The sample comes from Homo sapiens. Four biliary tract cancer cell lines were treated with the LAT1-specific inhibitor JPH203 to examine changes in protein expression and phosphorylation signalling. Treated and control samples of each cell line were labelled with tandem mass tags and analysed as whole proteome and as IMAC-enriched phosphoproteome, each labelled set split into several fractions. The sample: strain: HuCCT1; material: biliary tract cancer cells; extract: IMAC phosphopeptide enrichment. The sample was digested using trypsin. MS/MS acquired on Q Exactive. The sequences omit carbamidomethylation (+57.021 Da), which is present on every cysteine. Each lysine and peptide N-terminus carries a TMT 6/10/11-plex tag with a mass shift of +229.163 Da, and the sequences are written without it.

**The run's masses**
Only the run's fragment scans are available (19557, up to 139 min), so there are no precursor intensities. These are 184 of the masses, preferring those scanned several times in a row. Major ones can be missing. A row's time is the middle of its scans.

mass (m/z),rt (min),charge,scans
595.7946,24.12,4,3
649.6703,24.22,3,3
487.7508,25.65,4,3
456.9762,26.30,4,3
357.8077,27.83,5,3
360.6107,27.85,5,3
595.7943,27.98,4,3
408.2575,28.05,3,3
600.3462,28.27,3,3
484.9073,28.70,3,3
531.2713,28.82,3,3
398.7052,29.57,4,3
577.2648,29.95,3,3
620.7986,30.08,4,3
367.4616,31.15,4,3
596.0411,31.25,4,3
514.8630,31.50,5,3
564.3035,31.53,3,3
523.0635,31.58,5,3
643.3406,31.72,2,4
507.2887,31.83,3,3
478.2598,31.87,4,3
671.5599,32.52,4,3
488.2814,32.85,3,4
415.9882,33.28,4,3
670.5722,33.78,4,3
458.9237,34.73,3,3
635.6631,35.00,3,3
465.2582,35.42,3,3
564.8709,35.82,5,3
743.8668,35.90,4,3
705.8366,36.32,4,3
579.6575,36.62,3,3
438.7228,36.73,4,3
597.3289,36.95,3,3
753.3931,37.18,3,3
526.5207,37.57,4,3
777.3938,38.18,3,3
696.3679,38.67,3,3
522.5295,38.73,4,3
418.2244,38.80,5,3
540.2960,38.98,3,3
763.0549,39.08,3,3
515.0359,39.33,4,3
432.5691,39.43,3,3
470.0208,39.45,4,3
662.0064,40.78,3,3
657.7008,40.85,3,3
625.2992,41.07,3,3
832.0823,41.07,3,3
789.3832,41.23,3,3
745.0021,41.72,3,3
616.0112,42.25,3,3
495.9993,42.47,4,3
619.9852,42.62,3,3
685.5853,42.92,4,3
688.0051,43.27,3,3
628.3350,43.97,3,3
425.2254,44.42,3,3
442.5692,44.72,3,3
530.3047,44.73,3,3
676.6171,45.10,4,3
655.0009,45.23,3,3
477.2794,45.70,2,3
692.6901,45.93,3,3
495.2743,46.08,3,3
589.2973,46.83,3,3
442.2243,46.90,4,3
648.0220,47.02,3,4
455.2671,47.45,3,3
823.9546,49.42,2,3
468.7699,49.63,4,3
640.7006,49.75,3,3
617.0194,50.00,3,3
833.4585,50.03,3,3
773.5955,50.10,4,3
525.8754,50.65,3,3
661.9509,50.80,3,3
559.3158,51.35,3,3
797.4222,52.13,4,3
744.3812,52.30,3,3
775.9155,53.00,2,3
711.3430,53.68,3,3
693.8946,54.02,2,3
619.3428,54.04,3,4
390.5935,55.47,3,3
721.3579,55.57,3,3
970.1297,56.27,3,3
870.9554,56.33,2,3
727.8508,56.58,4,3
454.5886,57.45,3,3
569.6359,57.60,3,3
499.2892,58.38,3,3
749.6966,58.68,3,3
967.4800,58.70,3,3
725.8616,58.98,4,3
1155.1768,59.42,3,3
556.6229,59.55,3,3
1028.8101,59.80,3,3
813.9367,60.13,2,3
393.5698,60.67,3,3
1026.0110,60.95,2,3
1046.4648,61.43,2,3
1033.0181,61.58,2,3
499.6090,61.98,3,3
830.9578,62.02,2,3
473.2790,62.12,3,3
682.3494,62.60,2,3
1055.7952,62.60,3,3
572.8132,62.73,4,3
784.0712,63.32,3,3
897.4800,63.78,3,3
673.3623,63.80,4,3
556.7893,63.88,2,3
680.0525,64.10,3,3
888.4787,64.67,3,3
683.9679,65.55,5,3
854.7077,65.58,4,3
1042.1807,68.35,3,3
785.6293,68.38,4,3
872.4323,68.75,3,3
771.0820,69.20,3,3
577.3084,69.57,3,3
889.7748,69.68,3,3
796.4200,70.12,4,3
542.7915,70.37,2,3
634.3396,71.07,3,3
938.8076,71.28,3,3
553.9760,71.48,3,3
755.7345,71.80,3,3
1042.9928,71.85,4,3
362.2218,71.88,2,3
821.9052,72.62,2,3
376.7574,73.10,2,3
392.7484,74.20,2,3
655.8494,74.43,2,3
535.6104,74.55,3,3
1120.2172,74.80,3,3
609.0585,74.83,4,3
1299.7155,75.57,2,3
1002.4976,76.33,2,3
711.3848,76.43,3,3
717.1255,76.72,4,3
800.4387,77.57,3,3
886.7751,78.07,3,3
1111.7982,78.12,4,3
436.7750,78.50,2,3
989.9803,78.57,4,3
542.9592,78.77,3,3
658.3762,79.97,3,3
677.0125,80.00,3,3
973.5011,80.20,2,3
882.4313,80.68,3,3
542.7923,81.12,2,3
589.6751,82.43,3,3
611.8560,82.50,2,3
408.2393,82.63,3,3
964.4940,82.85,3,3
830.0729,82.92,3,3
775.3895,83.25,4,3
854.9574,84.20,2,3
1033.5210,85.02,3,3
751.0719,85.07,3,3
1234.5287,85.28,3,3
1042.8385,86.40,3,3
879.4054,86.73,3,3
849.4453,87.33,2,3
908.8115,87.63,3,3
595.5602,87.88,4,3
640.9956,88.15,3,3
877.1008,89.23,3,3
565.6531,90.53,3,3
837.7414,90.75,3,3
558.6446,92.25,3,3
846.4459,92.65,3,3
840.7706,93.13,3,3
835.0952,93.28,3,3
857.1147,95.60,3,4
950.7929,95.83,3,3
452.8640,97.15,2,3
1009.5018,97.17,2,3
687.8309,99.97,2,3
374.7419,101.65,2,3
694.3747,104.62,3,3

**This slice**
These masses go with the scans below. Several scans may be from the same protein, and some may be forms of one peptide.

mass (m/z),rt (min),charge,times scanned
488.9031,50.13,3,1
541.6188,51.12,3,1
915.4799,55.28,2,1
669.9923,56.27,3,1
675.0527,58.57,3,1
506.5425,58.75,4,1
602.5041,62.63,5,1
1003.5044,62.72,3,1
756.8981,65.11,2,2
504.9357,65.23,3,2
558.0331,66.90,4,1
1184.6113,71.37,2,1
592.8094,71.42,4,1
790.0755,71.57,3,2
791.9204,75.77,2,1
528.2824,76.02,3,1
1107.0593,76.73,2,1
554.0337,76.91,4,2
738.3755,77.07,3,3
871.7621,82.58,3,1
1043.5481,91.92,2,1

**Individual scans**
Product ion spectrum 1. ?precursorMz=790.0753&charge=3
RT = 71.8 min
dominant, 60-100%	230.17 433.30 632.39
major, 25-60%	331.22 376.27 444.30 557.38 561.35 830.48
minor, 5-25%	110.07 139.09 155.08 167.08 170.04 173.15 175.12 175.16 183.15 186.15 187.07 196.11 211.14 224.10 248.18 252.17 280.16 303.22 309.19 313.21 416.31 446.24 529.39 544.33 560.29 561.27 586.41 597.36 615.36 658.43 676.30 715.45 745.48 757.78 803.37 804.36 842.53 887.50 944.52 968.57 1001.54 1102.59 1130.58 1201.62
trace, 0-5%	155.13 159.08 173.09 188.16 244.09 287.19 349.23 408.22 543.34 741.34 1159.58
Best candidate: TLLTGDGGGEATGS(+79.97)PLAQGK
Posterior probability: 95%
Labelled peaks:
- y1, 376.27
- y2, 433.30
- y3, 561.35
- y4, 632.39
- y5, 745.48
- y6, 842.53
- b1, 331.22
- b2, 444.30
- b3, 557.38
- b4, 658.43
- b5, 715.45
- b6, 830.48
- b7, 887.50
- b8, 944.52
- b9, 1001.54
- b10, 1130.58
- b11, 1201.62
- y3-H2O, 543.34
- y3-NH3, 544.33
- y4-NH3, 615.36
- y8-H3PO4, 968.57
- a1, 303.22
- a2, 416.31
- a3, 529.39
- a10, 1102.59
- internal AT-H2O, 155.08
- internal TG, 159.08
- internal AT, 173.09
- internal PL-CO, 183.15
- internal GE, 187.07
- internal PL, 211.14
- internal GGE, 244.09
- whole tag, 230.17

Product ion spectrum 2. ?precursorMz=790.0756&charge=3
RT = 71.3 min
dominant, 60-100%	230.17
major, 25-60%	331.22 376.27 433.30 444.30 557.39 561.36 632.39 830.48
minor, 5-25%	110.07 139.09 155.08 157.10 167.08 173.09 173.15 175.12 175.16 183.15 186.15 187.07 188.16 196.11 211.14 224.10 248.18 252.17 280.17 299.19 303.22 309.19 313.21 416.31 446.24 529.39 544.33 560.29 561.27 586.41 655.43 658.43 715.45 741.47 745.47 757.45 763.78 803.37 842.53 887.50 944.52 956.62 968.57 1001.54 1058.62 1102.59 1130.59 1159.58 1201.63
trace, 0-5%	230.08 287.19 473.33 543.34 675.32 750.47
The same precursor as scan 1. Recurring here: scan 1's b10, b11, y1, y2, y3, y4, y5 and y6.
Best candidate: TLLTGDGGGEATGS(+79.97)PLAQGK
Posterior probability: 95%
Labelled peaks:
- y1, 376.27
- y2, 433.30
- y3, 561.36
- y4, 632.39
- y5, 745.47
- y6, 842.53
- b1, 331.22
- b2, 444.30
- b3, 557.39
- b4, 658.43
- b5, 715.45
- b6, 830.48
- b7, 887.50
- b8, 944.52
- b9, 1001.54
- b10, 1130.59
- b11, 1201.63
- y3-H2O, 543.34
- y3-NH3, 544.33
- y8-H3PO4, 968.57
- a1, 303.22
- a2, 416.31
- a3, 529.39
- a10, 1102.59
- internal AT-H2O, 155.08
- internal AT, 173.09
- internal PL-CO, 183.15
- internal GE, 187.07
- internal PL, 211.14
- internal GDG, 230.08
- whole tag, 230.17

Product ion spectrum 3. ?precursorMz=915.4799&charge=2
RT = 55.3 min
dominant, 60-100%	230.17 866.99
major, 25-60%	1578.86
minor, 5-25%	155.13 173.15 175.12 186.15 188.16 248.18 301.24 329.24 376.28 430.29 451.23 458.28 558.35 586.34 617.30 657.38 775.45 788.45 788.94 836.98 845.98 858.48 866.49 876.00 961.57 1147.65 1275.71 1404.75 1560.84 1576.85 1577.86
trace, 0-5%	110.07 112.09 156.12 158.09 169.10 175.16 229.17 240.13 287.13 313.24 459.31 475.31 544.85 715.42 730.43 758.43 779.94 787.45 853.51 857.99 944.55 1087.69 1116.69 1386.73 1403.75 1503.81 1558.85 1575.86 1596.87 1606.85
Best candidate: VEQATKPS(+79.97)FER
Posterior probability: 99%
Labelled peaks:
- y1, 175.12
- y3, 451.23
- b1, 329.24
- b2, 458.28
- b3, 586.34
- b4, 657.38
- b5, 758.43
- b6++, 558.35
- y1-NH3, 158.09
- y2-NH3, 287.13
- y5-H3PO4, 617.30
- y10-H3PO4, 1403.75
- a1, 301.24
- a2, 430.29
- a5, 730.43
- prec-H3PO4++, 866.49
- imm R-NH3, 112.09
- whole tag, 230.17

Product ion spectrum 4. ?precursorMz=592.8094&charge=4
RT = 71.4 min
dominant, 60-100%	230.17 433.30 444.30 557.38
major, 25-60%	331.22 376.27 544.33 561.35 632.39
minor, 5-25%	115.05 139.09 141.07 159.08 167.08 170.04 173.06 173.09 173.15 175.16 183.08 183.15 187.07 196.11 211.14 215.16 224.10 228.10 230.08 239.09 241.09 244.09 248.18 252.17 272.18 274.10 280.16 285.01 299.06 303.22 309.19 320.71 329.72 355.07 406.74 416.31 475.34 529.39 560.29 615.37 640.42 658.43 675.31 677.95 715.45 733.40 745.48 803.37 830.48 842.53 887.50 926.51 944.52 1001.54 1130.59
Same neutral mass as scan 2, at another charge and at about the same time. Recurring here: that scan's b9, b10, y1, y2, y3, y4, y5 and y6.
Best candidate: TLLTGDGGGEATGS(+79.97)PLAQGK
Posterior probability: 80%
Other contenders: TLLTGDGGGEAT(+79.97)GSPLAQGK (prob. 20%)
Labelled peaks (first sequence):
- y1, 376.27
- y2, 433.30
- y3, 561.35
- y4, 632.39
- y5, 745.48
- y6, 842.53
- b1, 331.22
- b2, 444.30
- b3, 557.38
- b4, 658.43
- b5, 715.45
- b6, 830.48
- b7, 887.50
- b8, 944.52
- b9, 1001.54
- b10, 1130.59
- y3-NH3, 544.33
- y4-NH3, 615.37
- b4-H2O, 640.42
- b8-H2O, 926.51
- a1, 303.22
- a2, 416.31
- a3, 529.39
- internal GG, 115.05
- internal TG-H2O, 141.07
- internal TG, 159.08
- internal GD, 173.06
- internal AT, 173.09
- internal PL-CO, 183.15
- internal GE, 187.07
- internal PL, 211.14
- internal GDG, 230.08
- internal GGE, 244.09
- internal TGD, 274.10
- whole tag, 230.17

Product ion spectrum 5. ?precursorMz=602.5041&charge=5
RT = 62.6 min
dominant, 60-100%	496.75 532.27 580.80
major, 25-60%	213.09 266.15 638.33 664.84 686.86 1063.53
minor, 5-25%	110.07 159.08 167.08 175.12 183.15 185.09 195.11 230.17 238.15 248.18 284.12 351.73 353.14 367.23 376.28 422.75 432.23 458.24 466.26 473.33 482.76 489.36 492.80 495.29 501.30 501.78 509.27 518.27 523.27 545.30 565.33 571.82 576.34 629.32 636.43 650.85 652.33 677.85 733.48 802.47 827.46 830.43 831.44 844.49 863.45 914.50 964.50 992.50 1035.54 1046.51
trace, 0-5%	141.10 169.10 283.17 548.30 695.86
Best candidate: RDFTNEAPPAPLPDASASPLS(+79.97)PHRR
Posterior probability: 90%
Other contenders: RDFTNEAPPAPLPDASAS(+79.97)PLSPHRR (prob. 5%)
Labelled peaks (first sequence):
- y1, 175.12
- y4, 565.33
- y4++, 283.17
- b2, 501.30
- b5, 863.45
- b5++, 432.23
- b6, 992.50
- b6++, 496.75
- b7, 1063.53
- b7++, 532.27
- b8++, 580.80
- b9++, 629.32
- b10++, 664.84
- y4-NH3, 548.30
- y7-H3PO4, 844.49
- y7-H3PO4++, 422.75
- y8-H3PO4++, 466.26
- y9-H3PO4++, 501.78
- y10-H3PO4++, 545.30
- y12-H3PO4++, 638.33
- y13-H3PO4++, 686.86
- b7-NH3, 1046.51
- b7-H2O++, 523.27
- a6, 964.50
- a7, 1035.54
- internal AP-CO, 141.10
- internal AS, 159.08
- internal SP-H2O, 167.08
- internal AP, 169.10
- internal SP, 185.09
- internal PP, 195.11
- internal PD, 213.09
- internal APP, 266.15
- internal PDA, 284.12
- imm H, 110.07
- whole tag, 230.17

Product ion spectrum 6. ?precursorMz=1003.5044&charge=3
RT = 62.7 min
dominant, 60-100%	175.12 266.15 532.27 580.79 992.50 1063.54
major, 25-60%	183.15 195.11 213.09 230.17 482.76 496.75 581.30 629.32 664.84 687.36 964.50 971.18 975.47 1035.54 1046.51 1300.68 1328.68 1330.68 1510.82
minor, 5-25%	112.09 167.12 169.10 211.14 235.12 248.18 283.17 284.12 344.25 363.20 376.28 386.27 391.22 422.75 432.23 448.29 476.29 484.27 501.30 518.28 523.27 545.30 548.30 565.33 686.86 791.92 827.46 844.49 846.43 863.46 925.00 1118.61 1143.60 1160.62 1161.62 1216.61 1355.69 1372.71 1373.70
The same neutral mass as scan 5, at another charge and at about the same time. Shared peaks include that scan's b7, b7++, b8++, b9++, b10++, y1, y4 and y4++.
Best candidate: RDFTNEAPPAPLPDASASPLS(+79.97)PHRR
Posterior probability: 70%
Other contenders: RDFTNEAPPAPLPDASAS(+79.97)PLSPHRR (prob. 20%); RDFTNEAPPAPLPDAS(+79.97)ASPLSPHRR (prob. 10%)
Labelled peaks (first sequence):
- y1, 175.12
- y4, 565.33
- y4++, 283.17
- b1, 386.27
- b2, 501.30
- b5, 863.46
- b5++, 432.23
- b6, 992.50
- b6++, 496.75
- b7, 1063.54
- b7++, 532.27
- b8++, 580.79
- b9++, 629.32
- b10, 1328.68
- b10++, 664.84
- y4-NH3, 548.30
- y7-H3PO4, 844.49
- y7-H3PO4++, 422.75
- y10-H3PO4++, 545.30
- y11-H3PO4, 1160.62
- y13-H3PO4, 1372.71
- y13-H3PO4++, 686.86
- y15-H3PO4++, 791.92
- b2-NH3, 484.27
- b5-NH3, 846.43
- b6-NH3, 975.47
- b7-NH3, 1046.51
- b7-H2O++, 523.27
- a6, 964.50
- a7, 1035.54
- a10, 1300.68
- internal PP-CO, 167.12
- internal AP, 169.10
- internal PL-CO, 183.15
- internal PP, 195.11
- internal PL, 211.14
- internal PD, 213.09
- internal PH, 235.12
- internal APP, 266.15
- internal PDA, 284.12
- internal PPAP, 363.20
- internal PHR, 391.22
- internal PPAPL, 476.29
- imm R-NH3, 112.09
- whole tag, 230.17
- y13-H3PO4++ isotope, 687.36
- y11-H3PO4 isotope, 1161.62
- y13-H3PO4 isotope, 1373.70

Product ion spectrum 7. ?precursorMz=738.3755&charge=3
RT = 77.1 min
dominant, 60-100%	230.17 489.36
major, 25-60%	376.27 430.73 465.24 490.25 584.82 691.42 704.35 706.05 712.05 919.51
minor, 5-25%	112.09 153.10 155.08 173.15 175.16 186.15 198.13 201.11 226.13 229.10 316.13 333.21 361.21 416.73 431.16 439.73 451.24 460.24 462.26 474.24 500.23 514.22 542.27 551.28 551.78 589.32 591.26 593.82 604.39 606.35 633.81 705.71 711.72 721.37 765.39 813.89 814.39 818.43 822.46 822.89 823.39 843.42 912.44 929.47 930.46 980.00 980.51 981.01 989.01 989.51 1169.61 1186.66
Best candidate: MEVDRS(+79.97)PGLPMSDLK
Posterior probability: 99%
Labelled peaks:
- y1, 376.27
- y2, 489.36
- y3, 604.39
- y4, 691.42
- y5, 822.46
- y6, 919.51
- y9, 1186.66
- b1, 361.21
- b2, 490.25
- b3, 589.32
- b4, 704.35
- b5++, 430.73
- b6++, 514.22
- b8++, 591.26
- b5-NH3, 843.42
- b6-H3PO4, 929.47
- b6-H3PO4++, 465.24
- b8-H3PO4++, 542.27
- b13-H3PO4++, 813.89
- a1, 333.21
- a2, 462.26
- prec-H3PO4+++, 705.71
- internal PG, 155.08
- internal PM-CO, 201.11
- internal PM, 229.10
- internal PMS, 316.13
- internal PMSD, 431.16
- imm R-NH3, 112.09
- whole tag, 230.17
- b13-H3PO4++ isotope, 814.39

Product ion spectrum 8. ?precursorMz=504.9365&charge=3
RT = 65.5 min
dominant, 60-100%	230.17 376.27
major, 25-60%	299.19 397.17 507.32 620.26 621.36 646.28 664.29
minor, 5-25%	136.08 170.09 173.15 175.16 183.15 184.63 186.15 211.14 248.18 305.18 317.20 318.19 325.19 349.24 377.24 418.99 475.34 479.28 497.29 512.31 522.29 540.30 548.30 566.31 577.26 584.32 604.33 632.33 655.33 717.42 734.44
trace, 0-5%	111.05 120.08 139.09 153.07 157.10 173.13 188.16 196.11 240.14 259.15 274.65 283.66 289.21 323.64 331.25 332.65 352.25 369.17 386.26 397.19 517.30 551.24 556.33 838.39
Best candidate: S(+79.97)PTSPLNMK
Posterior probability: 90%
Labelled peaks:
- y1, 376.27
- y2, 507.32
- y3, 621.36
- y4, 734.44
- b1, 397.17
- y3-NH3, 604.33
- y4-NH3, 717.42
- b3-H3PO4, 497.29
- b3-H2O, 577.26
- b4-H3PO4, 584.32
- b4-H2O, 664.29
- a1, 369.17
- internal PLN, 325.19
- whole tag, 230.17

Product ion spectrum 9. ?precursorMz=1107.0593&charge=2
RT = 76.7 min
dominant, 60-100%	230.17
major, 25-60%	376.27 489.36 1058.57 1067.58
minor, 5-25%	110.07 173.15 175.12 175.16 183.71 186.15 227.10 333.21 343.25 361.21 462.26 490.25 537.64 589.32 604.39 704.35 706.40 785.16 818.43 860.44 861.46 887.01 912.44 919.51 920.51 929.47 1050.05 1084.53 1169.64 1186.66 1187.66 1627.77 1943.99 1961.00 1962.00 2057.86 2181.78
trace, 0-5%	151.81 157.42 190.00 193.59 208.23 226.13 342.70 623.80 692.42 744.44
The same neutral mass as scan 7, in a different charge state and at about the same time. The peaks in common include scan 7's b2, b3, b4, y1, y2, y3, y6 and y9.
Best candidate: MEVDRS(+79.97)PGLPMSDLK
Posterior probability: 99%
Labelled peaks:
- y1, 376.27
- y2, 489.36
- y3, 604.39
- y6, 919.51
- y9, 1186.66
- b1, 361.21
- b2, 490.25
- b3, 589.32
- b4, 704.35
- b5, 860.44
- y9-NH3, 1169.64
- y11-H3PO4++, 706.40
- b6-H3PO4, 929.47
- a1, 333.21
- a2, 462.26
- whole tag, 230.17
- y6 isotope, 920.51
- y9 isotope, 1187.66

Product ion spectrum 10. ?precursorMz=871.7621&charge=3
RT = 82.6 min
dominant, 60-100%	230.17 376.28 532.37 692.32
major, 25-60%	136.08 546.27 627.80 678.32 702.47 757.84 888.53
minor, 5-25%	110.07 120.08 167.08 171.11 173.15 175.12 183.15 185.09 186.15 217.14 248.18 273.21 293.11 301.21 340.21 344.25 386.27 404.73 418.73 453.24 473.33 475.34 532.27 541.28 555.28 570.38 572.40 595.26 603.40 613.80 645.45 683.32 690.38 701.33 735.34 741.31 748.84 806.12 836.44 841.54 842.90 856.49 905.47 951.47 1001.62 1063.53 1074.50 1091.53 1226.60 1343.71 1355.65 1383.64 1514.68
Best candidate: RTGYES(+79.97)GEYEMLGEGLGVK
Posterior probability: 99%
Labelled peaks:
- y1, 376.28
- y2, 475.34
- y3, 532.37
- y4, 645.45
- y5, 702.47
- y7, 888.53
- y8, 1001.62
- b1, 386.27
- b5, 836.44
- b5++, 418.73
- b8++, 595.26
- b10++, 741.31
- b4-NH3, 690.38
- b6-H3PO4, 905.47
- b6-H3PO4++, 453.24
- b8-H3PO4, 1091.53
- b8-H3PO4++, 546.27
- b9-H3PO4++, 627.80
- b10-H3PO4, 1383.64
- b10-H3PO4++, 692.32
- b11-H3PO4, 1514.68
- b11-H3PO4++, 757.84
- b13-H3PO4++, 842.90
- internal LG, 171.11
- internal YE, 293.11
- imm Y, 136.08
- whole tag, 230.17

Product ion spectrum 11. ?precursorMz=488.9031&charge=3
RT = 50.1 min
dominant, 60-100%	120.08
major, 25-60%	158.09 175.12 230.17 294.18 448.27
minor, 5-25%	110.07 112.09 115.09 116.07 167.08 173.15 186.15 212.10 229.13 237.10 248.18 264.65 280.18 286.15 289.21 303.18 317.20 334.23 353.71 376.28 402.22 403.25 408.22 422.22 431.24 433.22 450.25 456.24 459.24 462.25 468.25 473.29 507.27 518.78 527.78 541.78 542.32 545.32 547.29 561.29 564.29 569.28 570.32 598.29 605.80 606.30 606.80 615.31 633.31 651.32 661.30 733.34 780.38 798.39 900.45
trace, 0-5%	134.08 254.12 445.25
Best candidate: SNRFS(+79.97)GGFGAR
Posterior probability: 99%
Labelled peaks:
- y1, 175.12
- y3, 303.18
- y4, 450.25
- y5, 507.27
- y6, 564.29
- b1, 317.20
- b2, 431.24
- b3++, 294.18
- y1-NH3, 158.09
- y2-NH3, 229.13
- y3-NH3, 286.15
- y4-NH3, 433.22
- y7-H3PO4, 633.31
- y8-H3PO4, 780.38
- b3-NH3, 570.32
- b5-H3PO4++, 402.22
- b7-H3PO4++, 459.24
- b9-H3PO4++, 561.29
- a1, 289.21
- a2, 403.25
- prec-H3PO4+++, 456.24
- imm R-NH3, 112.09
- imm F, 120.08
- whole tag, 230.17

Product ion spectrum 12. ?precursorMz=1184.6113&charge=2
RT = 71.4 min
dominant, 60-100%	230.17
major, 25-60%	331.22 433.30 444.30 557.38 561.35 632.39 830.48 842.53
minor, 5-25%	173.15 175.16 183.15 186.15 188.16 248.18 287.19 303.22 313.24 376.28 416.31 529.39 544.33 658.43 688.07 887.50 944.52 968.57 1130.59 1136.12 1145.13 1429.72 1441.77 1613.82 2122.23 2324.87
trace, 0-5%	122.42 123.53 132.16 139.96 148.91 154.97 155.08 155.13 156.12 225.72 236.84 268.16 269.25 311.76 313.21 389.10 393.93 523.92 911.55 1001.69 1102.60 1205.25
Same neutral mass as scan 2, in a different charge state and at about the same time. Shared peaks include that scan's b7, b8, b10, y1, y2, y3, y4 and y6.
Best candidate: TLLTGDGGGEATGS(+79.97)PLAQGK
Posterior probability: 98%
Labelled peaks:
- y1, 376.28
- y2, 433.30
- y3, 561.35
- y4, 632.39
- y6, 842.53
- b1, 331.22
- b2, 444.30
- b3, 557.38
- b4, 658.43
- b6, 830.48
- b7, 887.50
- b8, 944.52
- b10, 1130.59
- y3-NH3, 544.33
- y7-H3PO4, 911.55
- y8-H3PO4, 968.57
- a1, 303.22
- a2, 416.31
- a3, 529.39
- a10, 1102.60
- whole tag, 230.17

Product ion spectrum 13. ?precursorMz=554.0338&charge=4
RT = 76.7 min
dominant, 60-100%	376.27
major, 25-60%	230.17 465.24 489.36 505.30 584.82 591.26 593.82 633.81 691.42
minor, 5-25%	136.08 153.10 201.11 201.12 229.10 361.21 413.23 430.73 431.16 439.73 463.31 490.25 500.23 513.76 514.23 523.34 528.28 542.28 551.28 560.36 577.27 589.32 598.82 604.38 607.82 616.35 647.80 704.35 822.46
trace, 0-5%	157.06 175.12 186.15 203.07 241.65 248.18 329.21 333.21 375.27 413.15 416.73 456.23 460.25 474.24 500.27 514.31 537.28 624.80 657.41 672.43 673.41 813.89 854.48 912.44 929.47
The same neutral mass as scan 7, in a different charge state and at about the same time. Recurring here: scan 7's b5++, b6++, b8++, y1, y2, y3, y4 and y5.
Best candidate: MEVDRS(+79.97)PGLPMSDLK
Posterior probability: 99%
Labelled peaks:
- y1, 376.27
- y2, 489.36
- y3, 604.38
- y4, 691.42
- y5, 822.46
- b1, 361.21
- b2, 490.25
- b3, 589.32
- b4, 704.35
- b5++, 430.73
- b6++, 514.23
- b8++, 591.26
- b9++, 647.80
- y4-H2O, 673.41
- b6-H3PO4, 929.47
- b6-H3PO4++, 465.24
- b7-H3PO4++, 513.76
- b9-H3PO4++, 598.82
- b13-H3PO4++, 813.89
- a1, 333.21
- internal PM-CO, 201.11
- internal SD, 203.07
- internal PM, 229.10
- internal PMSD, 431.16
- whole tag, 230.17

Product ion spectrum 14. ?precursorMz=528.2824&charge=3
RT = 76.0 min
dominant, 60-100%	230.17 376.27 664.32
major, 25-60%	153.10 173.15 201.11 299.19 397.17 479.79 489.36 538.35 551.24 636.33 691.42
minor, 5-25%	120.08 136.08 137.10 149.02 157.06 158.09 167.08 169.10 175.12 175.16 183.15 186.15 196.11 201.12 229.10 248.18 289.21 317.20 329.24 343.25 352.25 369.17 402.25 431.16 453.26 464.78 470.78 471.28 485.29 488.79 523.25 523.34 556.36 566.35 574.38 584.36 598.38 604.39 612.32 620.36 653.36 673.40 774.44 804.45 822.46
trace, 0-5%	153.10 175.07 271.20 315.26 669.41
Relative to scan 9, the neutral mass is about 630.28 Da lighter. The peaks in common include that scan's y1, y2 and y3.
Best candidate: S(+79.97)PGLPMSDLK
Posterior probability: 99%
Labelled peaks:
- y1, 376.27
- y2, 489.36
- y3, 604.39
- y4, 691.42
- y5, 822.46
- b1, 397.17
- b3, 551.24
- b4, 664.32
- y4-H2O, 673.40
- y5-H2O, 804.45
- b3-H3PO4, 453.26
- b4-H3PO4, 566.35
- a1, 369.17
- a3, 523.25
- a4, 636.33
- internal PMSD, 431.16
- whole tag, 230.17

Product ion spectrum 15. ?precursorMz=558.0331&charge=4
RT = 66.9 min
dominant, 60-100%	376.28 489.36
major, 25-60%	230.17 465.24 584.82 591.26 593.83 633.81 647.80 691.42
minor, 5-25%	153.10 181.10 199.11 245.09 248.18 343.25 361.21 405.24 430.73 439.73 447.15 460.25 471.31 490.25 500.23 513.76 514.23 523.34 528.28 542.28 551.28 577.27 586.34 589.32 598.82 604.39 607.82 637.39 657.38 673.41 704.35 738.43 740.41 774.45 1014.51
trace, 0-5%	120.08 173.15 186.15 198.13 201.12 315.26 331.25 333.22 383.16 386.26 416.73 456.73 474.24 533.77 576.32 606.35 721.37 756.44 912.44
Relative to scan 13, the neutral mass is about 16.00 Da heavier. Shared peaks include that scan's b5++, b6++, b8++, b9++, y1, y2, y3 and y4.
Best candidate: MEVDRS(+79.97)PGLPM(+15.99)SDLK
Posterior probability: 99%
Labelled peaks:
- y1, 376.28
- y2, 489.36
- y3, 604.39
- y4, 691.42
- b1, 361.21
- b2, 490.25
- b3, 589.32
- b4, 704.35
- b5++, 430.73
- b6++, 514.23
- b8++, 591.26
- b9++, 647.80
- y4-H2O, 673.41
- y5-CH4SO, 774.45
- b6-H3PO4++, 465.24
- b7-H3PO4++, 513.76
- b8-H3PO4++, 542.28
- b9-H3PO4++, 598.82
- a1, 333.22
- internal PM(+15.99), 245.09
- internal PM(+15.99)SD, 447.15
- whole tag, 230.17

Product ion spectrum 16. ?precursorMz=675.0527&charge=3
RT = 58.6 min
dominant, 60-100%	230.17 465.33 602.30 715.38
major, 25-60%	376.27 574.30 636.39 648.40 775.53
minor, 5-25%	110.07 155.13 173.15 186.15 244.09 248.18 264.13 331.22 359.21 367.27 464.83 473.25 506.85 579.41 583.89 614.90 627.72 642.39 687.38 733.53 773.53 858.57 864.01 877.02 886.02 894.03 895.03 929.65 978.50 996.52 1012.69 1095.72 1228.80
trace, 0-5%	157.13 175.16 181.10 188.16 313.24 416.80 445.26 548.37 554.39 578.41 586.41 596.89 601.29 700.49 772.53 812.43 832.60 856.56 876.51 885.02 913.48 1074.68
Best candidate: ENELPTT(+79.97)PVKK
Posterior probability: 99%
Labelled peaks:
- y1, 376.27
- y2, 733.53
- y2++, 367.27
- y3, 832.60
- y3++, 416.80
- y4, 929.65
- y4++, 465.33
- b1, 359.21
- b2, 473.25
- b3, 602.30
- b4, 715.38
- b5, 812.43
- b6, 913.48
- y5-H3PO4, 1012.69
- y5-H3PO4++, 506.85
- b7-H3PO4, 996.52
- a1, 331.22
- a2, 445.26
- a3, 574.30
- a4, 687.38
- prec-H3PO4+++, 642.39
- internal NE, 244.09
- internal PVK, 554.39
- whole tag, 230.17

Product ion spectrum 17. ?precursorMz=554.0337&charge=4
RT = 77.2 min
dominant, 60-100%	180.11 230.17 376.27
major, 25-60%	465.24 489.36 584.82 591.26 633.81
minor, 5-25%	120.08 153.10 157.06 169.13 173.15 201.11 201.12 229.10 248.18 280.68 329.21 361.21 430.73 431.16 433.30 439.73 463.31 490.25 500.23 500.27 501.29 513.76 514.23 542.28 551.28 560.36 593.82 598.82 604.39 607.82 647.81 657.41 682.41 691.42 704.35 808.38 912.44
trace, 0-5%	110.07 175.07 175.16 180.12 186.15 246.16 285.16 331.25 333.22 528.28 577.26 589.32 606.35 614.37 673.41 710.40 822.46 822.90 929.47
Same precursor as scan 13. The peaks in common include scan 13's b6++, b8++, b9++, y1, y2, y3, y4 and y5.
Best candidate: MEVDRS(+79.97)PGLPMSDLK
Posterior probability: 99%
Labelled peaks:
- y1, 376.27
- y2, 489.36
- y3, 604.39
- y4, 691.42
- y5, 822.46
- b1, 361.21
- b2, 490.25
- b3, 589.32
- b4, 704.35
- b5++, 430.73
- b6++, 514.23
- b8++, 591.26
- b9++, 647.81
- y4-H2O, 673.41
- b6-H3PO4, 929.47
- b6-H3PO4++, 465.24
- b7-H3PO4++, 513.76
- b9-H3PO4++, 598.82
- a1, 333.22
- internal PM-CO, 201.11
- internal PM, 229.10
- internal PMSD, 431.16
- whole tag, 230.17

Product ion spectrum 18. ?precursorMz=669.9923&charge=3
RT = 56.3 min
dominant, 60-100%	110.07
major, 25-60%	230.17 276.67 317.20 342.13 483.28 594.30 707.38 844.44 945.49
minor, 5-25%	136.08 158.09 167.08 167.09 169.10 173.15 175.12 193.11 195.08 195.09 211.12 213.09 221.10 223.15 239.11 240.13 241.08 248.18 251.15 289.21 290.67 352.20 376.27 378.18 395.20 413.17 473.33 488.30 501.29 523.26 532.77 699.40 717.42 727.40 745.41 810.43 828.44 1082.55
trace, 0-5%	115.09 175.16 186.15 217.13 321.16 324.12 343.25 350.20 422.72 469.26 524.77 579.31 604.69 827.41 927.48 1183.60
Best candidate: SPSPFT(+79.97)HTHLAQGYR
Posterior probability: 50%
Other contenders: SPS(+79.97)PFTHTHLAQGYR (prob. 45%)
Labelled peaks (first sequence):
- y1, 175.12
- y3, 395.20
- y4, 523.26
- y5, 594.30
- y6, 707.38
- y7, 844.44
- y7++, 422.72
- y8, 945.49
- y9, 1082.55
- b1, 317.20
- b3, 501.29
- b5, 745.41
- y1-NH3, 158.09
- y2-NH3, 321.16
- y3-NH3, 378.18
- y7-NH3, 827.41
- y8-H2O, 927.48
- y9-H2O++, 532.77
- b3-H2O, 483.28
- b5-H2O, 727.40
- b6-H3PO4, 828.44
- a1, 289.21
- a5, 717.42
- internal HT-CO, 211.12
- internal HT-H2O, 221.10
- internal HL-CO, 223.15
- internal HT, 239.11
- internal HL, 251.15
- internal THL, 352.20
- imm H, 110.07
- imm Y, 136.08
- whole tag, 230.17

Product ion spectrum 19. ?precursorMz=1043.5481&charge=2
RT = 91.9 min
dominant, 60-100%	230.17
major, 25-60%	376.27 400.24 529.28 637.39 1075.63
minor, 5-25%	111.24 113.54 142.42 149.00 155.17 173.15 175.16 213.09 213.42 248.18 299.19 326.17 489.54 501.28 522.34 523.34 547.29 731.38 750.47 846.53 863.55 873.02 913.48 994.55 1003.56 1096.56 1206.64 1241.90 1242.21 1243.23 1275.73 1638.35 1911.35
Best candidate: STEPSVT(+79.97)PDLLNFK
Posterior probability: 75%
Other contenders: STEPS(+79.97)VTPDLLNFK (prob. 15%); S(+79.97)TEPSVTPDLLNFK (prob. 10%)
Labelled peaks (first sequence):
- y1, 376.27
- y2, 523.34
- y3, 637.39
- y4, 750.47
- y5, 863.55
- y7, 1075.63
- b3, 547.29
- b5, 731.38
- y5-NH3, 846.53
- b2-H2O, 400.24
- b3-H2O, 529.28
- b7-H3PO4, 913.48
- prec-H3PO4++, 994.55
- internal PD, 213.09
- internal PDL, 326.17
- whole tag, 230.17

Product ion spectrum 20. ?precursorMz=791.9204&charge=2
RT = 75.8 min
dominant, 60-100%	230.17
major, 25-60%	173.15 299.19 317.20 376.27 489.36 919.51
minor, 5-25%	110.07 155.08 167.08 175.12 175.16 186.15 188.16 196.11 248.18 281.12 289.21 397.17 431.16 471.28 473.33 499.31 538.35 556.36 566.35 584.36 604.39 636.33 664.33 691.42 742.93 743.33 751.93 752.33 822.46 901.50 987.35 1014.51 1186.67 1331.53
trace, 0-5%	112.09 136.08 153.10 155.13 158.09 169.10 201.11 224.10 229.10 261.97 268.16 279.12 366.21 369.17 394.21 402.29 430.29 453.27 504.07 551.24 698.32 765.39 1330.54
The same neutral mass as scan 14, at another charge and at about the same time. Recurring here: scan 14's b1, b3, b4, y1, y2, y3, y4 and y5.
Best candidate: S(+79.97)PGLPMSDLK
Posterior probability: 99%
Labelled peaks:
- y1, 376.27
- y2, 489.36
- y3, 604.39
- y4, 691.42
- y5, 822.46
- y6, 919.51
- y9, 1186.67
- b1, 397.17
- b3, 551.24
- b4, 664.33
- y6-H2O, 901.50
- b3-H3PO4, 453.27
- b4-H3PO4, 566.35
- a1, 369.17
- a4, 636.33
- prec-H3PO4++, 742.93
- internal PGL, 268.16
- internal PMSD, 431.16
- whole tag, 230.17

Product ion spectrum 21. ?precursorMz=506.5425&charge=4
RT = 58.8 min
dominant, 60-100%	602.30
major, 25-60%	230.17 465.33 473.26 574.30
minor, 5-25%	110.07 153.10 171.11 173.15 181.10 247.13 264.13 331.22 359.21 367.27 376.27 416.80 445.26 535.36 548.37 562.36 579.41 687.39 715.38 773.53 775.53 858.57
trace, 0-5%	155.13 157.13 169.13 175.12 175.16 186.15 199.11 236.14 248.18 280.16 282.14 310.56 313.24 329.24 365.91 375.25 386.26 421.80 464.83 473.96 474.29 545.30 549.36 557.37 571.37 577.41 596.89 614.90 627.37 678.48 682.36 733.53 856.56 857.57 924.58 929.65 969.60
The same neutral mass as scan 16, in a different charge state and at about the same time. Shared peaks include that scan's b3, b4, y1, y2, y2++, y3++, y4 and y4++.
Best candidate: ENELPTT(+79.97)PVKK
Posterior probability: 75%
Other contenders: ENELPT(+79.97)TPVKK (prob. 25%)
Labelled peaks (first sequence):
- y1, 376.27
- y2, 733.53
- y2++, 367.27
- y3++, 416.80
- y4, 929.65
- y4++, 465.33
- y4+++, 310.56
- b1, 359.21
- b2, 473.26
- b3, 602.30
- b4, 715.38
- y6-H3PO4++, 557.37
- a1, 331.22
- a2, 445.26
- a3, 574.30
- a4, 687.39
- internal PT-CO, 171.11
- internal PT-H2O, 181.10
- internal PT, 199.11
- whole tag, 230.17

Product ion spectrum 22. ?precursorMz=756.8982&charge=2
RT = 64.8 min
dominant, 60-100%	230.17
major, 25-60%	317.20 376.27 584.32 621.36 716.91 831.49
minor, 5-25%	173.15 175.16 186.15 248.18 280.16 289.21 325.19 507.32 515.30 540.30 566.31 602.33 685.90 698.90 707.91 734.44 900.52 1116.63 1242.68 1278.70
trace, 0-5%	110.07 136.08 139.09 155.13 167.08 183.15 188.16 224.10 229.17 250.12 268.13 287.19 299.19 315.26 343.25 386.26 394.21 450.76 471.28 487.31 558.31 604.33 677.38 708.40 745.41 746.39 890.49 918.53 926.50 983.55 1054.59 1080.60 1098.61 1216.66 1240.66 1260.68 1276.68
The same neutral mass as scan 8, at another charge. A modification may sit on another residue here, which would move the fragments between the two sites. Shared peaks include that scan's y1, y2, y3 and y4.
Best candidate: SPTS(+79.97)PLNMK
Posterior probability: 99%
Labelled peaks:
- y1, 376.27
- y2, 507.32
- y3, 621.36
- y4, 734.44
- y5, 831.49
- b1, 317.20
- b3, 515.30
- y3-NH3, 604.33
- y6-H3PO4, 900.52
- y6-H3PO4++, 450.76
- y8-H3PO4, 1098.61
- b4-H3PO4, 584.32
- a1, 289.21
- a2, 386.26
- a3, 487.31
- prec-H3PO4++, 707.91
- internal PLN, 325.19
- whole tag, 230.17

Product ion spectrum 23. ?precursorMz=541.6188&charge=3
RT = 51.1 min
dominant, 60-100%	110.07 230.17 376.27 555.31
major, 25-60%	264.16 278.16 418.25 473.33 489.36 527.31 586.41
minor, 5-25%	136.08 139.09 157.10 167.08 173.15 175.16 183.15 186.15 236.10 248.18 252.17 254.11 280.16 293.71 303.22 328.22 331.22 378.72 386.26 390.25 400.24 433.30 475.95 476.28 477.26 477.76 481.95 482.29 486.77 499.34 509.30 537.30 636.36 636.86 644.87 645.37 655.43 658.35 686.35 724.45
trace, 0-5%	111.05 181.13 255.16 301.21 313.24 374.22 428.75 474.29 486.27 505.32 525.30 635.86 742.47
Best candidate: TSHMPSS(+79.97)PLK
Posterior probability: 95%
Labelled peaks:
- y1, 376.27
- y2, 489.36
- y3, 586.41
- y3++, 293.71
- b1, 331.22
- b2, 418.25
- b3, 555.31
- b3++, 278.16
- b4, 686.35
- y4-H3PO4, 655.43
- y4-H3PO4++, 328.22
- y5-H3PO4, 742.47
- b2-H2O, 400.24
- b3-H2O, 537.30
- a1, 303.22
- a2, 390.25
- a3, 527.31
- a4, 658.35
- imm H, 110.07
- whole tag, 230.17

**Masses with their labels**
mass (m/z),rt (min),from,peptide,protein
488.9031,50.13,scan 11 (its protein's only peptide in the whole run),SNRFS(+79.97)GGFGAR,DDX3Y (rests on one peptide)
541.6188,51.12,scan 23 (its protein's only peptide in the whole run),TSHMPSS(+79.97)PLK,BRD10 (rests on one peptide)
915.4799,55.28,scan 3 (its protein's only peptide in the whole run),VEQATKPS(+79.97)FER,RBMXL1 (rests on one peptide)
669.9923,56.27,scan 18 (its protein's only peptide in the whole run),SPSPFT(+79.97)HTHLAQGYR (site uncertain),BRCA1 (rests on one peptide)
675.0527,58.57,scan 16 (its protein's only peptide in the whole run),ENELPTT(+79.97)PVKK,DEAF1 (rests on one peptide)
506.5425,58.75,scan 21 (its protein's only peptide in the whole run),ENELPTT(+79.97)PVKK (site uncertain),DEAF1 (rests on one peptide)
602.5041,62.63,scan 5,RDFTNEAPPAPLPDASASPLS(+79.97)PHRR (site uncertain),MPRIP
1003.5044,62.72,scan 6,RDFTNEAPPAPLPDASASPLS(+79.97)PHRR (site uncertain),MPRIP
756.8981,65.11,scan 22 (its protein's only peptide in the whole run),SPTS(+79.97)PLNMK,SMARCA1 (rests on one peptide)
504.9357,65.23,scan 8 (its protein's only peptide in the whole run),S(+79.97)PTSPLNMK,SMARCA1 (rests on one peptide)
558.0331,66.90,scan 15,MEVDRS(+79.97)PGLPM(+15.99)SDLK,MPRIP
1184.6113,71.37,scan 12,TLLTGDGGGEATGS(+79.97)PLAQGK,MPRIP
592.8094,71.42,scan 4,TLLTGDGGGEATGS(+79.97)PLAQGK (site uncertain),MPRIP
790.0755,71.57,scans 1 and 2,TLLTGDGGGEATGS(+79.97)PLAQGK,MPRIP
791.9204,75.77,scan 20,S(+79.97)PGLPMSDLK,MPRIP
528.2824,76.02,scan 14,S(+79.97)PGLPMSDLK,MPRIP
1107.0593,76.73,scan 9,MEVDRS(+79.97)PGLPMSDLK,MPRIP
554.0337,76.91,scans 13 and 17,MEVDRS(+79.97)PGLPMSDLK,MPRIP
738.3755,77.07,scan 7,MEVDRS(+79.97)PGLPMSDLK,MPRIP
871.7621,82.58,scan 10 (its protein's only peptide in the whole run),RTGYES(+79.97)GEYEMLGEGLGVK,DCTN2 (rests on one peptide)
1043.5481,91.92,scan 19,STEPSVT(+79.97)PDLLNFK (site uncertain),MPRIP

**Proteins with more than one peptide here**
- Scans 1, 2, 4, 5, 6, 7, 9, 12, 13, 14, 15, 17, 19 and 20: 5 peptides of Myosin phosphatase Rho-interacting protein (MPRIP, Q6WCQ1). These scans cover residues 345-369, 377-390, 614-628 and 878-897 of its 1025 residues.